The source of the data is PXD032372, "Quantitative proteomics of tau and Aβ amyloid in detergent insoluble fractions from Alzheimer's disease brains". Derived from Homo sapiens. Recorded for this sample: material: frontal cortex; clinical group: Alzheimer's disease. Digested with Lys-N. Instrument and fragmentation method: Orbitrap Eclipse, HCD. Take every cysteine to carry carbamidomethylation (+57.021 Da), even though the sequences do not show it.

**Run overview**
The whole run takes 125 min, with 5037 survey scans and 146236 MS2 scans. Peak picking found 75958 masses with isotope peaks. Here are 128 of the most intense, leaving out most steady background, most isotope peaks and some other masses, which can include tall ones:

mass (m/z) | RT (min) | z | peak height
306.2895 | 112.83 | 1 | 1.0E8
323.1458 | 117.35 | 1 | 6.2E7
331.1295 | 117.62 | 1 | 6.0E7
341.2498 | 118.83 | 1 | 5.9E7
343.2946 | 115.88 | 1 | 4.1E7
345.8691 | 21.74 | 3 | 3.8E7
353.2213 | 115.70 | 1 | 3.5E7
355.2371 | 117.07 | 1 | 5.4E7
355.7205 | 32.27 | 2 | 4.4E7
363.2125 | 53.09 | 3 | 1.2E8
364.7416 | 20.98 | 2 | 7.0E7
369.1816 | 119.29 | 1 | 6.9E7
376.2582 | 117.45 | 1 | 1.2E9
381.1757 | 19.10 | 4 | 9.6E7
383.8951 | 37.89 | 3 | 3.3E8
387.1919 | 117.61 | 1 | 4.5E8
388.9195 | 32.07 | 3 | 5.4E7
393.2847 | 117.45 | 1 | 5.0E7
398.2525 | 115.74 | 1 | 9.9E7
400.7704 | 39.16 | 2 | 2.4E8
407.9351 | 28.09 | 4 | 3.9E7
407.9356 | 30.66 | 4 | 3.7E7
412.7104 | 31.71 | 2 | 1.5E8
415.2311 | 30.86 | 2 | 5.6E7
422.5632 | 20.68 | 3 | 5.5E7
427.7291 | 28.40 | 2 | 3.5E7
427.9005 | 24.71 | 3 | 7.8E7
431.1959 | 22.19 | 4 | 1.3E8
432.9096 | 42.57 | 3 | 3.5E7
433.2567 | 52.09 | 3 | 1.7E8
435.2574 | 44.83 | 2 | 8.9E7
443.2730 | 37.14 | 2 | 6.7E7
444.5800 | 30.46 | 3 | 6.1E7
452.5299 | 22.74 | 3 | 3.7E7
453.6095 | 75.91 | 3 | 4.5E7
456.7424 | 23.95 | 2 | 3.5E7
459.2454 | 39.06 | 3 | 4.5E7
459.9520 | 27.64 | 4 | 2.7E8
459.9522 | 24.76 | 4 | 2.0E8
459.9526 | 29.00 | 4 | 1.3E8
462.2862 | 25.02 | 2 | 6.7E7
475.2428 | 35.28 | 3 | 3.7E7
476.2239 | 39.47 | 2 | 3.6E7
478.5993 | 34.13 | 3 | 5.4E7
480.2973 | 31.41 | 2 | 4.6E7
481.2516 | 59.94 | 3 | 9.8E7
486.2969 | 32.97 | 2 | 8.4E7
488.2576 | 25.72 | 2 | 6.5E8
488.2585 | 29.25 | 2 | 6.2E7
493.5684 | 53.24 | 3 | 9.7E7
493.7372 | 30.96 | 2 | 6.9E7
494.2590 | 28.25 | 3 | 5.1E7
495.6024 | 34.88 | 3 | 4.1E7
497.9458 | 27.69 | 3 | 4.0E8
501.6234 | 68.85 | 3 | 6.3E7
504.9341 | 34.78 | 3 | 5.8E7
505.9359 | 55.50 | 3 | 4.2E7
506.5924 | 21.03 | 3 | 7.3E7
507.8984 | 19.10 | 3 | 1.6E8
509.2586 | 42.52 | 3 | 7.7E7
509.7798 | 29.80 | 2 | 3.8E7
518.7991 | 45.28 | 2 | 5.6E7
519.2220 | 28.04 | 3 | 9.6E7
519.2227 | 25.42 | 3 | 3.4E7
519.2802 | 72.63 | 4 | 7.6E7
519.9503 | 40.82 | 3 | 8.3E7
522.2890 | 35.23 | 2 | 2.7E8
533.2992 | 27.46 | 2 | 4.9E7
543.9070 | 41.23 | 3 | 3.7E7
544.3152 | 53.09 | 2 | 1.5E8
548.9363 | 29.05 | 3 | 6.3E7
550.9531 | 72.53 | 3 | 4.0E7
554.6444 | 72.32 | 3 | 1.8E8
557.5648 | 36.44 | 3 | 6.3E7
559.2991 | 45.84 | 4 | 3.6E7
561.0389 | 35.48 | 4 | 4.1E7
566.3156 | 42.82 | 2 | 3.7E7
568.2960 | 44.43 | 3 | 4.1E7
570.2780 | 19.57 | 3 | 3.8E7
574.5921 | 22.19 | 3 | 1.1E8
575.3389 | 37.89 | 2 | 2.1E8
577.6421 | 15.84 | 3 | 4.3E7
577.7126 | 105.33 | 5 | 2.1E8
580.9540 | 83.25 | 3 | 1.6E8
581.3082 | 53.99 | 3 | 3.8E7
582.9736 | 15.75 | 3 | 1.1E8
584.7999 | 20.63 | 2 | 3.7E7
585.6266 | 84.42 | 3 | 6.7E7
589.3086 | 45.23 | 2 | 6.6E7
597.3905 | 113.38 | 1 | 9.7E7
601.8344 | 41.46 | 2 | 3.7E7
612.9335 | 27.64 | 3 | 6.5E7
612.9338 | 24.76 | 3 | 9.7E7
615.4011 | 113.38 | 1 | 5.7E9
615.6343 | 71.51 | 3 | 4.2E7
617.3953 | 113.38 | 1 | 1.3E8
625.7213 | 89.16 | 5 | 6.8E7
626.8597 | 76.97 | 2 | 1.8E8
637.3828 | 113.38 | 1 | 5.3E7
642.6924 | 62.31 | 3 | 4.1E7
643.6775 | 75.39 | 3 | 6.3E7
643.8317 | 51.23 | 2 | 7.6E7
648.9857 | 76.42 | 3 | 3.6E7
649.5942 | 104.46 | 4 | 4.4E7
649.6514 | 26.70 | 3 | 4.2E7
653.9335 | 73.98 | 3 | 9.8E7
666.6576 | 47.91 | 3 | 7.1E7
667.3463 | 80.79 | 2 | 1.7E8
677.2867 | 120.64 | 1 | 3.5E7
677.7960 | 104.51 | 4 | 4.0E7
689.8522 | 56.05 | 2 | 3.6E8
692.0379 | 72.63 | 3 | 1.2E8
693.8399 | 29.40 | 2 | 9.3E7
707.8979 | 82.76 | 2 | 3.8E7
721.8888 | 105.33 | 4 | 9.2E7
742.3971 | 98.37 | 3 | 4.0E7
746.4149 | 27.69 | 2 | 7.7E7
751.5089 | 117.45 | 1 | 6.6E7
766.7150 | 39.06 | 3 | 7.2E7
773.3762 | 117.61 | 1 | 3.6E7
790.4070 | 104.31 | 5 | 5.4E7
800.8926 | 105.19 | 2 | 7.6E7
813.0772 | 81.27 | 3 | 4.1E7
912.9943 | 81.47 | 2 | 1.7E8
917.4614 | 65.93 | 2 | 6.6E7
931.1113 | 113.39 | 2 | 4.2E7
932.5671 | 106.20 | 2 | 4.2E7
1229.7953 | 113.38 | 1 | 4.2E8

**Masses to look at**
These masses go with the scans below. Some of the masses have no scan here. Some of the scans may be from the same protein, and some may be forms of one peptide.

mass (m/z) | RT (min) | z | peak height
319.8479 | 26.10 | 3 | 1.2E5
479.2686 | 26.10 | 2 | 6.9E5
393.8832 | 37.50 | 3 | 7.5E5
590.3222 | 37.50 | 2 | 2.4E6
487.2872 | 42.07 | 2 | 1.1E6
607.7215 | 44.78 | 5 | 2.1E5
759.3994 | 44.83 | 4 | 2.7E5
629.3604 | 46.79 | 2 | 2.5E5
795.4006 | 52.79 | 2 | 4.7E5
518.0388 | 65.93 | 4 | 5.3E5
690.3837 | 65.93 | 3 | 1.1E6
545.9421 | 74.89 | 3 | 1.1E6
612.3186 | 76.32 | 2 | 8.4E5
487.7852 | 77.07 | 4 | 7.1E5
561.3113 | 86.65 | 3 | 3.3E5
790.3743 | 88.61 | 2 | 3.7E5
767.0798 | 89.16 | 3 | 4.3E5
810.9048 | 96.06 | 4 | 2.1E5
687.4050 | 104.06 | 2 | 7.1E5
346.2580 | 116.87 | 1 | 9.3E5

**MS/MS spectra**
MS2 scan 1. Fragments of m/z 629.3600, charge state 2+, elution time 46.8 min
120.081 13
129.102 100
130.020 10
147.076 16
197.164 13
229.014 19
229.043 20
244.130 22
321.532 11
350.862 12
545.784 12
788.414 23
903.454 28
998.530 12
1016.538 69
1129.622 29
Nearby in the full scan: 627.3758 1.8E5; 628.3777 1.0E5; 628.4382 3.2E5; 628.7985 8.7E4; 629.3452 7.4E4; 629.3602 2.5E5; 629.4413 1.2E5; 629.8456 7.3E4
Peak identities: {"1016.54": "y9", "1129.62": "y10", "903.45": "y8", "147.08": "y1", "998.53": "y9-H2O"}
Candidate: KIIDSVRGELQ (firm, 99%)
Source protein: Cytoplasmic dynein 1 heavy chain 1 (DYNC1H1, Q14204)

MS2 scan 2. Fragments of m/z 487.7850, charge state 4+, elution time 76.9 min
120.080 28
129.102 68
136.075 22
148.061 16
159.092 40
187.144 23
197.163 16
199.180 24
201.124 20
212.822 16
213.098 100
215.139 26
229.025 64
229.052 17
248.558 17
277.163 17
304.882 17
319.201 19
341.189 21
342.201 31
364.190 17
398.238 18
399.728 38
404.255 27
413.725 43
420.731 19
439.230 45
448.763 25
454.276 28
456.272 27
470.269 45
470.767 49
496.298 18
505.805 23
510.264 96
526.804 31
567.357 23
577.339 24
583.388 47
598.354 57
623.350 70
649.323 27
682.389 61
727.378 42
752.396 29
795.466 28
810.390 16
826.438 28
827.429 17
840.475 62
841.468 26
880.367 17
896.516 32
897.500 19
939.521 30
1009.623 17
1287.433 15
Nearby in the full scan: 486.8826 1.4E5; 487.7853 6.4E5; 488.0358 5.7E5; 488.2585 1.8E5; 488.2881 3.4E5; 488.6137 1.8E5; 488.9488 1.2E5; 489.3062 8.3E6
Peak identities: {"213.10": "y2", "682.39": "y6", "470.77": "b8++ M+1", "470.27": "b8++", "413.73": "b7++", "727.38": "b6", "896.52": "y8", "342.20": "int. EVL", "526.80": "b9++", "939.52": "b8", "795.47": "y7", "826.44": "b7", "454.28": "y4", "448.76": "y8++", "577.34": "b10++", "567.36": "y5", "341.19": "y3", "398.24": "y7++", "496.30": "y9-H2O++", "1009.62": "y9", "364.19": "b6++"}
Candidate: KRESPEVLLTLDILKHG (firm, 99%)
Source protein: Cytoplasmic dynein 1 heavy chain 1 (DYNC1H1, Q14204)

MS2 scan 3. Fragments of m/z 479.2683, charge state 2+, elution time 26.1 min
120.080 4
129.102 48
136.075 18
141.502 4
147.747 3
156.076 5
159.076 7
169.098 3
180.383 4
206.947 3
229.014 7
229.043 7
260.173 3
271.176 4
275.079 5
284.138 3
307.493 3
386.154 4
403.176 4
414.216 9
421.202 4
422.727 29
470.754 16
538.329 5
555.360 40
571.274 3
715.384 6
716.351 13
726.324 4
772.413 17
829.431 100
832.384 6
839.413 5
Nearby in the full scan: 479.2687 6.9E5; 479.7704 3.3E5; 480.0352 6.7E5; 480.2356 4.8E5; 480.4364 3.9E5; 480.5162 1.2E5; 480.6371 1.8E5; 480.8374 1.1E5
Peak identities: {"829.43": "y8", "555.36": "y5", "772.41": "y7", "470.75": "precursor-NH3++", "715.38": "y6", "538.33": "y5-NH3", "275.08": "int. GGC", "386.15": "b4-NH3", "271.18": "y2-NH3", "403.18": "b4", "169.10": "b2-NH3"}
Candidate: KGGCPAVRL (firm, 99%)
Source protein: Ras/Rap GTPase-activating protein SynGAP (SYNGAP1, Q96PV0)

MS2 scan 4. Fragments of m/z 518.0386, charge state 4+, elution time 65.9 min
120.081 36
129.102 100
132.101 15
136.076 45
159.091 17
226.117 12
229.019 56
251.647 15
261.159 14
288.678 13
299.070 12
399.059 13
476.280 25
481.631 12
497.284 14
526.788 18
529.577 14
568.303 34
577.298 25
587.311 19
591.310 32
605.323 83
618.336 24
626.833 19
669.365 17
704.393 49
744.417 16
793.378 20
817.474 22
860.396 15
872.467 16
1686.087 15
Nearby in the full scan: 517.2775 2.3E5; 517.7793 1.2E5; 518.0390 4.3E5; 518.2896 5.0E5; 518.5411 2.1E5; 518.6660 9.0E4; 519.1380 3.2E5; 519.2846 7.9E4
Peak identities: {"605.32": "y5", "704.39": "y6", "120.08": "Imm-F", "568.30": "b10-H2O++", "591.31": "b5", "476.28": "b4", "577.30": "b10++", "817.47": "y7", "626.83": "b11++", "587.31": "y5-H2O", "132.10": "y1", "261.16": "int. FL", "226.12": "int. PQ"}
Candidate: KFLSDPQVHTVLVERSTL (good, 90%)
Source protein: Cytoplasmic dynein 1 heavy chain 1 (DYNC1H1, Q14204)

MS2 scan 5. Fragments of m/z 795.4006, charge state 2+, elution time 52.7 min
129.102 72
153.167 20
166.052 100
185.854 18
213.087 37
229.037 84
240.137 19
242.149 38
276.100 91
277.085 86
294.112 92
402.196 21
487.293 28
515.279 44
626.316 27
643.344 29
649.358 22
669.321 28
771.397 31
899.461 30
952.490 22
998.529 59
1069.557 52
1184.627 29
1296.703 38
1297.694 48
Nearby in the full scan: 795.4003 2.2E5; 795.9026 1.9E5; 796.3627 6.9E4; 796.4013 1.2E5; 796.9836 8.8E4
Peak identities: {"166.05": "y1", "294.11": "y2", "276.10": "y2-H2O", "277.09": "y2-NH3", "998.53": "b9", "1069.56": "b10", "515.28": "b5", "1296.70": "b12", "242.15": "int. IQ", "771.40": "b7", "899.46": "b8", "643.34": "b6", "626.32": "b6-NH3", "402.20": "b4"}
Candidate: KDSAIQQQVANLQM[Oxidation] (firm, 99%)
Source protein: Cytoplasmic dynein 1 heavy chain 1 (DYNC1H1, Q14204)

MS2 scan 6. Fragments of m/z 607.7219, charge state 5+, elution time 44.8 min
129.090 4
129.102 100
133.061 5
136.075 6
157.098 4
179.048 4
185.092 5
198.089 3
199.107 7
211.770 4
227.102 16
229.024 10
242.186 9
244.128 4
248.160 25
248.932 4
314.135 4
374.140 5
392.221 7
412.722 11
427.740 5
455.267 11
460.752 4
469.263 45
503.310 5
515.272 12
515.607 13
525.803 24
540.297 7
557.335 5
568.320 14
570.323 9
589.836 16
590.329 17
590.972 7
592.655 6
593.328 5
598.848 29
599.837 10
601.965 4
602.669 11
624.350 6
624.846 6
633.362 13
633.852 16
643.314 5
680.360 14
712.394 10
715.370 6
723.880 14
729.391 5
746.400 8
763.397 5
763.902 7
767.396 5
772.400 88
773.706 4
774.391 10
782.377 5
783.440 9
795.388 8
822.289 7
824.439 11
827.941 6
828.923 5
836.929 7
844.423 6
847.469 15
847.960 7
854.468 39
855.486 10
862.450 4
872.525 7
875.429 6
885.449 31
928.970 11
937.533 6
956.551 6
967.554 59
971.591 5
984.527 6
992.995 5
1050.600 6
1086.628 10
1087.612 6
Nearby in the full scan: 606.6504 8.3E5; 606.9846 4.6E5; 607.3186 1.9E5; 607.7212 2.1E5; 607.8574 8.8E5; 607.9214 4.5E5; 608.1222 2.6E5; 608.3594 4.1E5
Peak identities: {"772.40": "y14++", "469.26": "b9++", "885.45": "y16++", "525.80": "b10++", "589.84": "b11++", "723.88": "y13++", "680.36": "y12++", "515.61": "y14+++ M+1", "633.36": "b12++", "515.27": "y14+++", "412.72": "b8++", "824.44": "b8", "928.97": "y17++", "570.32": "y10++", "746.40": "b14++", "763.90": "y14-NH3++", "836.93": "y15++", "624.85": "b12-NH3++", "1050.60": "b10", "624.35": "b12-H2O++", "937.53": "b9", "715.37": "y13-NH3++", "136.08": "Imm-Y", "993.00": "y18++", "763.40": "y14-H2O++", "460.75": "b9-NH3++", "314.14": "int. SPE"}
Candidate: KPRPSSGNLLQSPEPSYGPARPRQQSLS (good, 90%)
Source protein: Ras/Rap GTPase-activating protein SynGAP (SYNGAP1, Q96PV0)

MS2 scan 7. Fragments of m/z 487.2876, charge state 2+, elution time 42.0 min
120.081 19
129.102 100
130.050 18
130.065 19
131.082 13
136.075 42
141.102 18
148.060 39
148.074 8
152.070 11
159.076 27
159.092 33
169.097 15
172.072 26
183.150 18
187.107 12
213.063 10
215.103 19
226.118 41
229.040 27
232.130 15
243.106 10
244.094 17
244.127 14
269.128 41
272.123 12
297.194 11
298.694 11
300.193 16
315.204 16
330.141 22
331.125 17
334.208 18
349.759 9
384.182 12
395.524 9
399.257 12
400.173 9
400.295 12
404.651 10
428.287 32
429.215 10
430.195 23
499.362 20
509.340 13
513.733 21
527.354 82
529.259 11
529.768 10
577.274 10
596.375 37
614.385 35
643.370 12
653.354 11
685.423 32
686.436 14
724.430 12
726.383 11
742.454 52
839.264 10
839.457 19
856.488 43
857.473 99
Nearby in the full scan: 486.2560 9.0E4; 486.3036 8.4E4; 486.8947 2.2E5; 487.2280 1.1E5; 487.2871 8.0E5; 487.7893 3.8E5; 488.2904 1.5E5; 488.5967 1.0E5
Peak identities: {"527.35": "b5", "742.45": "b8", "856.49": "b9", "596.38": "b6-H2O", "614.39": "b6", "428.29": "b4", "685.42": "b7", "430.20": "y5-NH3", "330.14": "int. SAGN", "499.36": "a5", "215.10": "y2-NH3", "839.46": "b9-NH3", "334.21": "b7-H2O++", "315.20": "b3", "300.19": "int. SVL", "232.13": "y2", "509.34": "b5-H2O", "724.43": "b8-H2O", "400.30": "a4", "272.12": "y3-NH3", "298.69": "b6-H2O++", "297.19": "b3-H2O", "529.26": "y6-NH3", "429.22": "y5-H2O"}
Candidate: KSVLVSAGNV (firm, 99%)
Source protein: Cytoplasmic dynein 1 heavy chain 1 (DYNC1H1, Q14204)

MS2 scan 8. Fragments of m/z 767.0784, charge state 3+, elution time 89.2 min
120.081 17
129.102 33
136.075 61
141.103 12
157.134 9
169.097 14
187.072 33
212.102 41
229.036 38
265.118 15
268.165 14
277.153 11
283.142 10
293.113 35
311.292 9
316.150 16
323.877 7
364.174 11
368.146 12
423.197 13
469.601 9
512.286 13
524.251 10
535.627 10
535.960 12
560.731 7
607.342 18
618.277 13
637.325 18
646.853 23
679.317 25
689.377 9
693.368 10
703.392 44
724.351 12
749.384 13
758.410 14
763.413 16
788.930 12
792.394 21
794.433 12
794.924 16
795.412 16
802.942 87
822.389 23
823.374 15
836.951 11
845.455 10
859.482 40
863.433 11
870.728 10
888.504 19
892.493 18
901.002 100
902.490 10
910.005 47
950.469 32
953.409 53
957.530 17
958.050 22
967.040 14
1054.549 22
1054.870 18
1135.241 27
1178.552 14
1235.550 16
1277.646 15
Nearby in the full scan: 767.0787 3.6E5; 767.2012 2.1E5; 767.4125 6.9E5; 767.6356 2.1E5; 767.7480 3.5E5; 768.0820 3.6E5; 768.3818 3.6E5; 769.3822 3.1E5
Peak identities: {"901.00": "b17-H2O++", "802.94": "b15++", "136.08": "Imm-Y", "910.01": "b17++", "703.39": "b13++", "859.48": "b16++", "187.07": "y2-H2O", "646.85": "b12++", "795.41": "y14++", "758.41": "b14-H2O++", "794.43": "b15-NH3++", "368.15": "y3"}
Candidate: KPVTGNLRPEEALQALTIYEG (good, 90%)
Source protein: Cytoplasmic dynein 1 heavy chain 1 (DYNC1H1, Q14204)

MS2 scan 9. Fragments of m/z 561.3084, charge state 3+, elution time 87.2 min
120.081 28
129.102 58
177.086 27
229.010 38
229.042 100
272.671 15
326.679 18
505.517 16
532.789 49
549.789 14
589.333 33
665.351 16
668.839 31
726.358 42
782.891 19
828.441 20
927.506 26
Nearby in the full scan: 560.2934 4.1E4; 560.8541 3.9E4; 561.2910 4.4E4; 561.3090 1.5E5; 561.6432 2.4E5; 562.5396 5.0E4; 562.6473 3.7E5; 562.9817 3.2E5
Peak identities: {"532.79": "b10++", "589.33": "b11++", "177.09": "y2", "927.51": "b9", "828.44": "b8"}
Candidate: KEEVASALVHILQSTG (good, 90%)
Source protein: Ras/Rap GTPase-activating protein SynGAP (SYNGAP1, Q96PV0)

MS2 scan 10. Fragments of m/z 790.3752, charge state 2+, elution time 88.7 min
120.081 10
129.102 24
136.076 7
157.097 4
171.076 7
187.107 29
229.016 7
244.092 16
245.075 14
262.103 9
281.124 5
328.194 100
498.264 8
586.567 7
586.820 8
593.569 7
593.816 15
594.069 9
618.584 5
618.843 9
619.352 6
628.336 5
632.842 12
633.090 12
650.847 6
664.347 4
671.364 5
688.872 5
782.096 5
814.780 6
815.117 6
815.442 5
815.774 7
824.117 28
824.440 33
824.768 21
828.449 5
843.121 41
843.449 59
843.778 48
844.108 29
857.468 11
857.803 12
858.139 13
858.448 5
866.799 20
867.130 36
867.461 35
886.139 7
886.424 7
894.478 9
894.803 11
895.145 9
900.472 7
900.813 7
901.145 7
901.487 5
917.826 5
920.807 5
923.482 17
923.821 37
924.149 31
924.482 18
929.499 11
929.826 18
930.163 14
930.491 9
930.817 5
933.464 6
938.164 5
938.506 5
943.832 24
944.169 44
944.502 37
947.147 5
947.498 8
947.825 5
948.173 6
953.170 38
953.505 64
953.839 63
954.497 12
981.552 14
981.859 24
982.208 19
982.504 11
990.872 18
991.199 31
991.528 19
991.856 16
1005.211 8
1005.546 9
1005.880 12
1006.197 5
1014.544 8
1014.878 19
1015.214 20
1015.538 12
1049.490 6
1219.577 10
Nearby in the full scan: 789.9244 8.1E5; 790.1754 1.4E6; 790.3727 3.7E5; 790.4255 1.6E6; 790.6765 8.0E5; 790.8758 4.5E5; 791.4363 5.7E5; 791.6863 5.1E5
Peak identities: {"244.09": "y2-H2O", "245.08": "y2-NH3", "120.08": "Imm-F", "1219.58": "b10", "262.10": "y2", "136.08": "Imm-Y", "886.42": "b7", "1049.49": "b8"}
Candidate: KFNYGFEYLGVQD (good, 90%)
Source protein: Cytoplasmic dynein 1 heavy chain 1 (DYNC1H1, Q14204)

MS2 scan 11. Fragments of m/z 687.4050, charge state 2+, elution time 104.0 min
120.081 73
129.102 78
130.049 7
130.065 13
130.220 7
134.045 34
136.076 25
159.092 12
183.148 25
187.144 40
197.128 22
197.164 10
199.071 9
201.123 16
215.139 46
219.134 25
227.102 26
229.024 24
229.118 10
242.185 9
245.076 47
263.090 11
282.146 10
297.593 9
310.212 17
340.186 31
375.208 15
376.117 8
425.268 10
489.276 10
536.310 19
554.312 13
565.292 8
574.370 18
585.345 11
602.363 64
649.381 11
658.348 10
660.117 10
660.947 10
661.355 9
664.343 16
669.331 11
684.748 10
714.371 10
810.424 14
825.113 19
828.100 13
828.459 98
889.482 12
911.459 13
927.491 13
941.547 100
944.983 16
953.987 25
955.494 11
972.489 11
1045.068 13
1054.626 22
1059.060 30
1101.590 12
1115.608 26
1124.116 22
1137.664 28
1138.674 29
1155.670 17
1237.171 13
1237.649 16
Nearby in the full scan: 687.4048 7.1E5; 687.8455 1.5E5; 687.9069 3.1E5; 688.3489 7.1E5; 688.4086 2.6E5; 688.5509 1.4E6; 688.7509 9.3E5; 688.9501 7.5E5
Peak identities: {"941.55": "b8", "828.46": "b7", "120.08": "Imm-F", "602.36": "b5", "340.19": "int. LPE", "1138.67": "b10-H2O M+1", "1137.66": "b10-H2O", "219.13": "y2", "1054.63": "b9", "574.37": "a5", "1155.67": "b10", "201.12": "y2-H2O", "489.28": "b4"}
Candidate: KVNFLPEIITLS (firm, 99%)
Source protein: Cytoplasmic dynein 1 heavy chain 1 (DYNC1H1, Q14204)

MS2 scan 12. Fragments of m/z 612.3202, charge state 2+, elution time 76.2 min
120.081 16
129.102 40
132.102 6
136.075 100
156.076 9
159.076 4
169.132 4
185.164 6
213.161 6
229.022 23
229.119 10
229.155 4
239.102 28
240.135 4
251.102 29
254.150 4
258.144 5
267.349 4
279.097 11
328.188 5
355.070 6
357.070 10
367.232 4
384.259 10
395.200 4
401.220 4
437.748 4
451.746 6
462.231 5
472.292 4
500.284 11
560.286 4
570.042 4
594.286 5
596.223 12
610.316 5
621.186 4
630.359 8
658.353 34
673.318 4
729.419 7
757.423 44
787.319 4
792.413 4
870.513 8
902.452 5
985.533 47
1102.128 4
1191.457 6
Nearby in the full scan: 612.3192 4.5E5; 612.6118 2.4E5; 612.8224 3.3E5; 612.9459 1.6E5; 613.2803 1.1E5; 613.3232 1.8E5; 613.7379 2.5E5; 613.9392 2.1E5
Peak identities: {"136.08": "Imm-Y", "985.53": "b9", "757.42": "b7", "658.35": "b6", "251.10": "int. DY-CO", "239.10": "y2", "120.08": "Imm-F", "279.10": "int. DY", "229.12": "int. ID", "630.36": "a6", "870.51": "b8", "213.16": "int. VI", "185.16": "int. VI-CO", "328.19": "int. VID", "258.14": "b2", "462.23": "b4", "254.15": "int. GPV", "240.14": "b2-H2O", "401.22": "int. FGPV"}
Candidate: KEFGPVVIDYG (firm, 99%)
Source protein: Cytoplasmic dynein 1 heavy chain 1 (DYNC1H1, Q14204)

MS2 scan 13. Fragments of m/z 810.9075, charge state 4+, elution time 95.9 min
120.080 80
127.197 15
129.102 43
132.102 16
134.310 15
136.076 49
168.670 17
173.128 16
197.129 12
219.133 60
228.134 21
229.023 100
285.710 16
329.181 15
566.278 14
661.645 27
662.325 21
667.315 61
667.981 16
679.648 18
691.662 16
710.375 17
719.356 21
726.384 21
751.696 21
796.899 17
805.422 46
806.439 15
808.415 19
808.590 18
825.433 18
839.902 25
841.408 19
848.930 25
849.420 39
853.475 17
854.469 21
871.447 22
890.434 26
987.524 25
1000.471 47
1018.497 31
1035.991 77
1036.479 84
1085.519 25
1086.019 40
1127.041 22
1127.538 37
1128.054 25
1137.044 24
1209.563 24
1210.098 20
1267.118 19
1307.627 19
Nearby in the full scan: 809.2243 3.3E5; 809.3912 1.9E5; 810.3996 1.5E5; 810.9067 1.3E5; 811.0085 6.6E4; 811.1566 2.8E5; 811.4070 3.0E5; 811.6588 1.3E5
Peak identities: {"120.08": "Imm-F", "1035.99": "b19++", "667.32": "b18+++", "219.13": "y2", "136.08": "Imm-Y", "1000.47": "b18++", "1086.02": "b20++ M+1", "1127.54": "b21-NH3++", "890.43": "b16-H2O++", "848.93": "b15++", "839.90": "b15-H2O++", "1085.52": "b20++", "1209.56": "b22++", "871.45": "b7", "1127.04": "b21-H2O++", "228.13": "int. VQ", "719.36": "b12++", "1307.63": "b24-H2O++", "796.90": "b14-NH3++", "710.38": "y6", "132.10": "y1", "806.44": "y7-NH3", "329.18": "y3-H2O", "566.28": "b15+++"}
Candidate: KSRQELEQHSVDTASTSDAVTFITYVQSL (good, 90%)
Source protein: Cytoplasmic dynein 1 heavy chain 1 (DYNC1H1, Q14204)

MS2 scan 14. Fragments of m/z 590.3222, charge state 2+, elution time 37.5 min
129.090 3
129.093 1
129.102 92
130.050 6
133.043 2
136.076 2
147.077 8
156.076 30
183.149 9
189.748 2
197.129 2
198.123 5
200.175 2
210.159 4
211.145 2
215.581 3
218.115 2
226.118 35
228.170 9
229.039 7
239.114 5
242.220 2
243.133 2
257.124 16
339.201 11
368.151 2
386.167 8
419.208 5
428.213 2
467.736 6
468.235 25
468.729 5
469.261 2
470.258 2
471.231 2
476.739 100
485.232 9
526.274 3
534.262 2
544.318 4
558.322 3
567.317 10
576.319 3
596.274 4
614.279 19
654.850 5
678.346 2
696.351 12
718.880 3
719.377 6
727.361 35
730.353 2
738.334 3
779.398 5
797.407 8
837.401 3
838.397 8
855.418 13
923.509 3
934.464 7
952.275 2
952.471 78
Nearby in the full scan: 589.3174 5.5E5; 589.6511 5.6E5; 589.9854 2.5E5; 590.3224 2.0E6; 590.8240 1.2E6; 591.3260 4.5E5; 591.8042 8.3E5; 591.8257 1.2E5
Peak identities: {"476.74": "y8++", "952.47": "y8", "226.12": "int. PQ", "727.36": "y6", "156.08": "y1", "614.28": "y5", "257.12": "y2", "855.42": "y7", "696.35": "int. PQIEVE", "339.20": "b6-H2O++", "567.32": "int. PQIEV", "485.23": "y4", "228.17": "b2", "838.40": "y7-NH3", "386.17": "y3", "934.46": "y8-H2O", "467.74": "y8-H2O++", "419.21": "y7-H2O++", "239.11": "y2-H2O", "198.12": "int. PQ-CO", "210.16": "b2-H2O", "923.51": "b8", "526.27": "y9++", "837.40": "y7-H2O", "470.26": "int. QIEV", "211.15": "b2-NH3", "200.18": "a2", "243.13": "int. IE", "197.13": "int. VP", "428.21": "y7++"}
Candidate: KVPQIEVETH (firm, 99%)
Source protein: Cytoplasmic dynein 1 heavy chain 1 (DYNC1H1, Q14204)

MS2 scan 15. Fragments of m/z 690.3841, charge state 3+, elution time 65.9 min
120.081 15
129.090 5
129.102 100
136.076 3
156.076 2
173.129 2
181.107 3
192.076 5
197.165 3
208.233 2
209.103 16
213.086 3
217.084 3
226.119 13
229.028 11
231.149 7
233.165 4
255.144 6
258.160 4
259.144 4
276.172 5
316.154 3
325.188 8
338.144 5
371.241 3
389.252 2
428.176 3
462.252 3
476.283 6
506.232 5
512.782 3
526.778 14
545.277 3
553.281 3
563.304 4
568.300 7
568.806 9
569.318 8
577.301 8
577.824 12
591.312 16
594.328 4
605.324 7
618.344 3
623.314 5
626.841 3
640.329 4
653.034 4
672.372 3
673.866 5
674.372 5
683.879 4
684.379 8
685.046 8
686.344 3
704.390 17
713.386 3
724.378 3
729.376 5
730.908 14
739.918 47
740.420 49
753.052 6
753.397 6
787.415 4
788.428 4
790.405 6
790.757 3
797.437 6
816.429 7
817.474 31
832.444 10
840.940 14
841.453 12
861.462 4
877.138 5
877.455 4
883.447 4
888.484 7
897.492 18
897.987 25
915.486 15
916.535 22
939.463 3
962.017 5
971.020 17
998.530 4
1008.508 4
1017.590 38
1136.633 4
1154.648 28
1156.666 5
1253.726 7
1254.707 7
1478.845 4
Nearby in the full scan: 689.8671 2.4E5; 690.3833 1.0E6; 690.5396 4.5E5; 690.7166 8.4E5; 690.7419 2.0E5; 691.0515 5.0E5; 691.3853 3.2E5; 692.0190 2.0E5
Same neutral mass as scan 4, at another charge and at about the same time. The peaks in common include scan 4's b4, b5, b10++, b11++, y5, y6 and y7.
Peak identities: {"740.42": "y13++ M+1", "739.92": "y13++", "1017.59": "y9", "817.47": "y7", "1154.65": "y10", "897.99": "y16++ M+1", "916.54": "y8", "897.49": "y16++", "971.02": "y17++", "704.39": "y6", "591.31": "b5", "915.49": "b8", "120.08": "Imm-F", "840.94": "y15++", "730.91": "y13-H2O++", "526.78": "b9++", "226.12": "int. PQ", "577.82": "y10++", "832.44": "y15-NH3++", "568.81": "b10-H2O++ M+1", "577.30": "b10++", "684.38": "precursor-H2O+++", "569.32": "y10-NH3++", "325.19": "int. PQV", "568.30": "b10-H2O++", "1253.73": "y11", "888.48": "y16-H2O++", "605.32": "y5", "816.43": "b7", "797.44": "b14++", "476.28": "b4", "276.17": "b2", "674.37": "b12-H2O++", "962.02": "y17-H2O++", "1136.63": "y10-H2O", "788.43": "b14-H2O++", "258.16": "b2-H2O", "1478.85": "y13", "259.14": "b2-NH3", "213.09": "int. DP", "626.84": "b11++", "428.18": "int. SDPQ", "371.24": "b3-H2O", "389.25": "b3"}
Candidate: KFLSDPQVHTVLVERSTL (firm, 99%)
Source protein: Cytoplasmic dynein 1 heavy chain 1 (DYNC1H1, Q14204)

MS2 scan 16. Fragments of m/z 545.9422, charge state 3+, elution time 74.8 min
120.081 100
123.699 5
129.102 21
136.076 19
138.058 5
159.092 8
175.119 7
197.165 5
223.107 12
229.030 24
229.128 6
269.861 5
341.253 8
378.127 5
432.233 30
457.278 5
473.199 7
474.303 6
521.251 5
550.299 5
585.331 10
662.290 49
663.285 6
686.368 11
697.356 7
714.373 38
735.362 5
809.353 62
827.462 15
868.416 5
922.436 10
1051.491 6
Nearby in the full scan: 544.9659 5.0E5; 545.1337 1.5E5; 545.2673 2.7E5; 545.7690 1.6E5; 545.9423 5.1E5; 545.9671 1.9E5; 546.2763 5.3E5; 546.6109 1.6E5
Peak identities: {"120.08": "Imm-F", "809.35": "y6", "662.29": "y5", "714.37": "b6", "432.23": "y3", "827.46": "b7", "922.44": "y7", "585.33": "b5", "159.09": "Imm-W", "473.20": "int. NTQE", "697.36": "b6-NH3", "175.12": "y1", "229.13": "y2-NH3", "1051.49": "y8", "457.28": "b4", "378.13": "int. FDD"}
Candidate: KLNTQEIFDDWAR (firm, 99%)
Source protein: Cytoplasmic dynein 1 heavy chain 1 (DYNC1H1, Q14204)

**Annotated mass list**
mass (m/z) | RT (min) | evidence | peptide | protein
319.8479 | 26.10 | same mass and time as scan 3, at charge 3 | KGGCPAVRL | SYNGAP1
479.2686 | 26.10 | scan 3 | KGGCPAVRL | SYNGAP1
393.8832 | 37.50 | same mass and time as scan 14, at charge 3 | KVPQIEVETH | DYNC1H1
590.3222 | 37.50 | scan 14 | KVPQIEVETH | DYNC1H1
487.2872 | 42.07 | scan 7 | KSVLVSAGNV | DYNC1H1
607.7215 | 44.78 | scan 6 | KPRPSSGNLLQSPEPSYGPARPRQQSLS | SYNGAP1
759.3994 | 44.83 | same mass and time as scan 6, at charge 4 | KPRPSSGNLLQSPEPSYGPARPRQQSLS | SYNGAP1
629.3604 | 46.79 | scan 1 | KIIDSVRGELQ | DYNC1H1
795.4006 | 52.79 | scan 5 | KDSAIQQQVANLQM[Oxidation] | DYNC1H1
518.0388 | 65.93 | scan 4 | KFLSDPQVHTVLVERSTL | DYNC1H1
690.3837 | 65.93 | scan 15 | KFLSDPQVHTVLVERSTL | DYNC1H1
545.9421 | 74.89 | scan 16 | KLNTQEIFDDWAR | DYNC1H1
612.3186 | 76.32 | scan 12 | KEFGPVVIDYG | DYNC1H1
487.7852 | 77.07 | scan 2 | KRESPEVLLTLDILKHG | DYNC1H1
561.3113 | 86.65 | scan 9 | KEEVASALVHILQSTG | SYNGAP1
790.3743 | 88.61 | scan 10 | KFNYGFEYLGVQD | DYNC1H1
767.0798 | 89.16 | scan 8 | KPVTGNLRPEEALQALTIYEG | DYNC1H1
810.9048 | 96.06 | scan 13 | KSRQELEQHSVDTASTSDAVTFITYVQSL | DYNC1H1
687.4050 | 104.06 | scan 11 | KVNFLPEIITLS | DYNC1H1
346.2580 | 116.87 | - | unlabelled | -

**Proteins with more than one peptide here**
- Scans 1, 2, 4, 5, 7, 8, 10, 11, 12, 13, 14, 15 and 16: 12 peptides of Cytoplasmic dynein 1 heavy chain 1 (DYNC1H1, Q14204). These scans cover residues 67-84, 291-307, 692-704, 736-747, 1100-1110, 1148-1176, 1228-1241, 1265-1285, 1865-1877, 2094-2103, 2286-2296 and 2551-2560 of its 4646 residues.
- Scans 3, 6 and 9: 3 peptides of Ras/Rap GTPase-activating protein SynGAP (SYNGAP1, Q96PV0). These scans cover residues 394-402, 444-459 and 1083-1110 of its 1343 residues.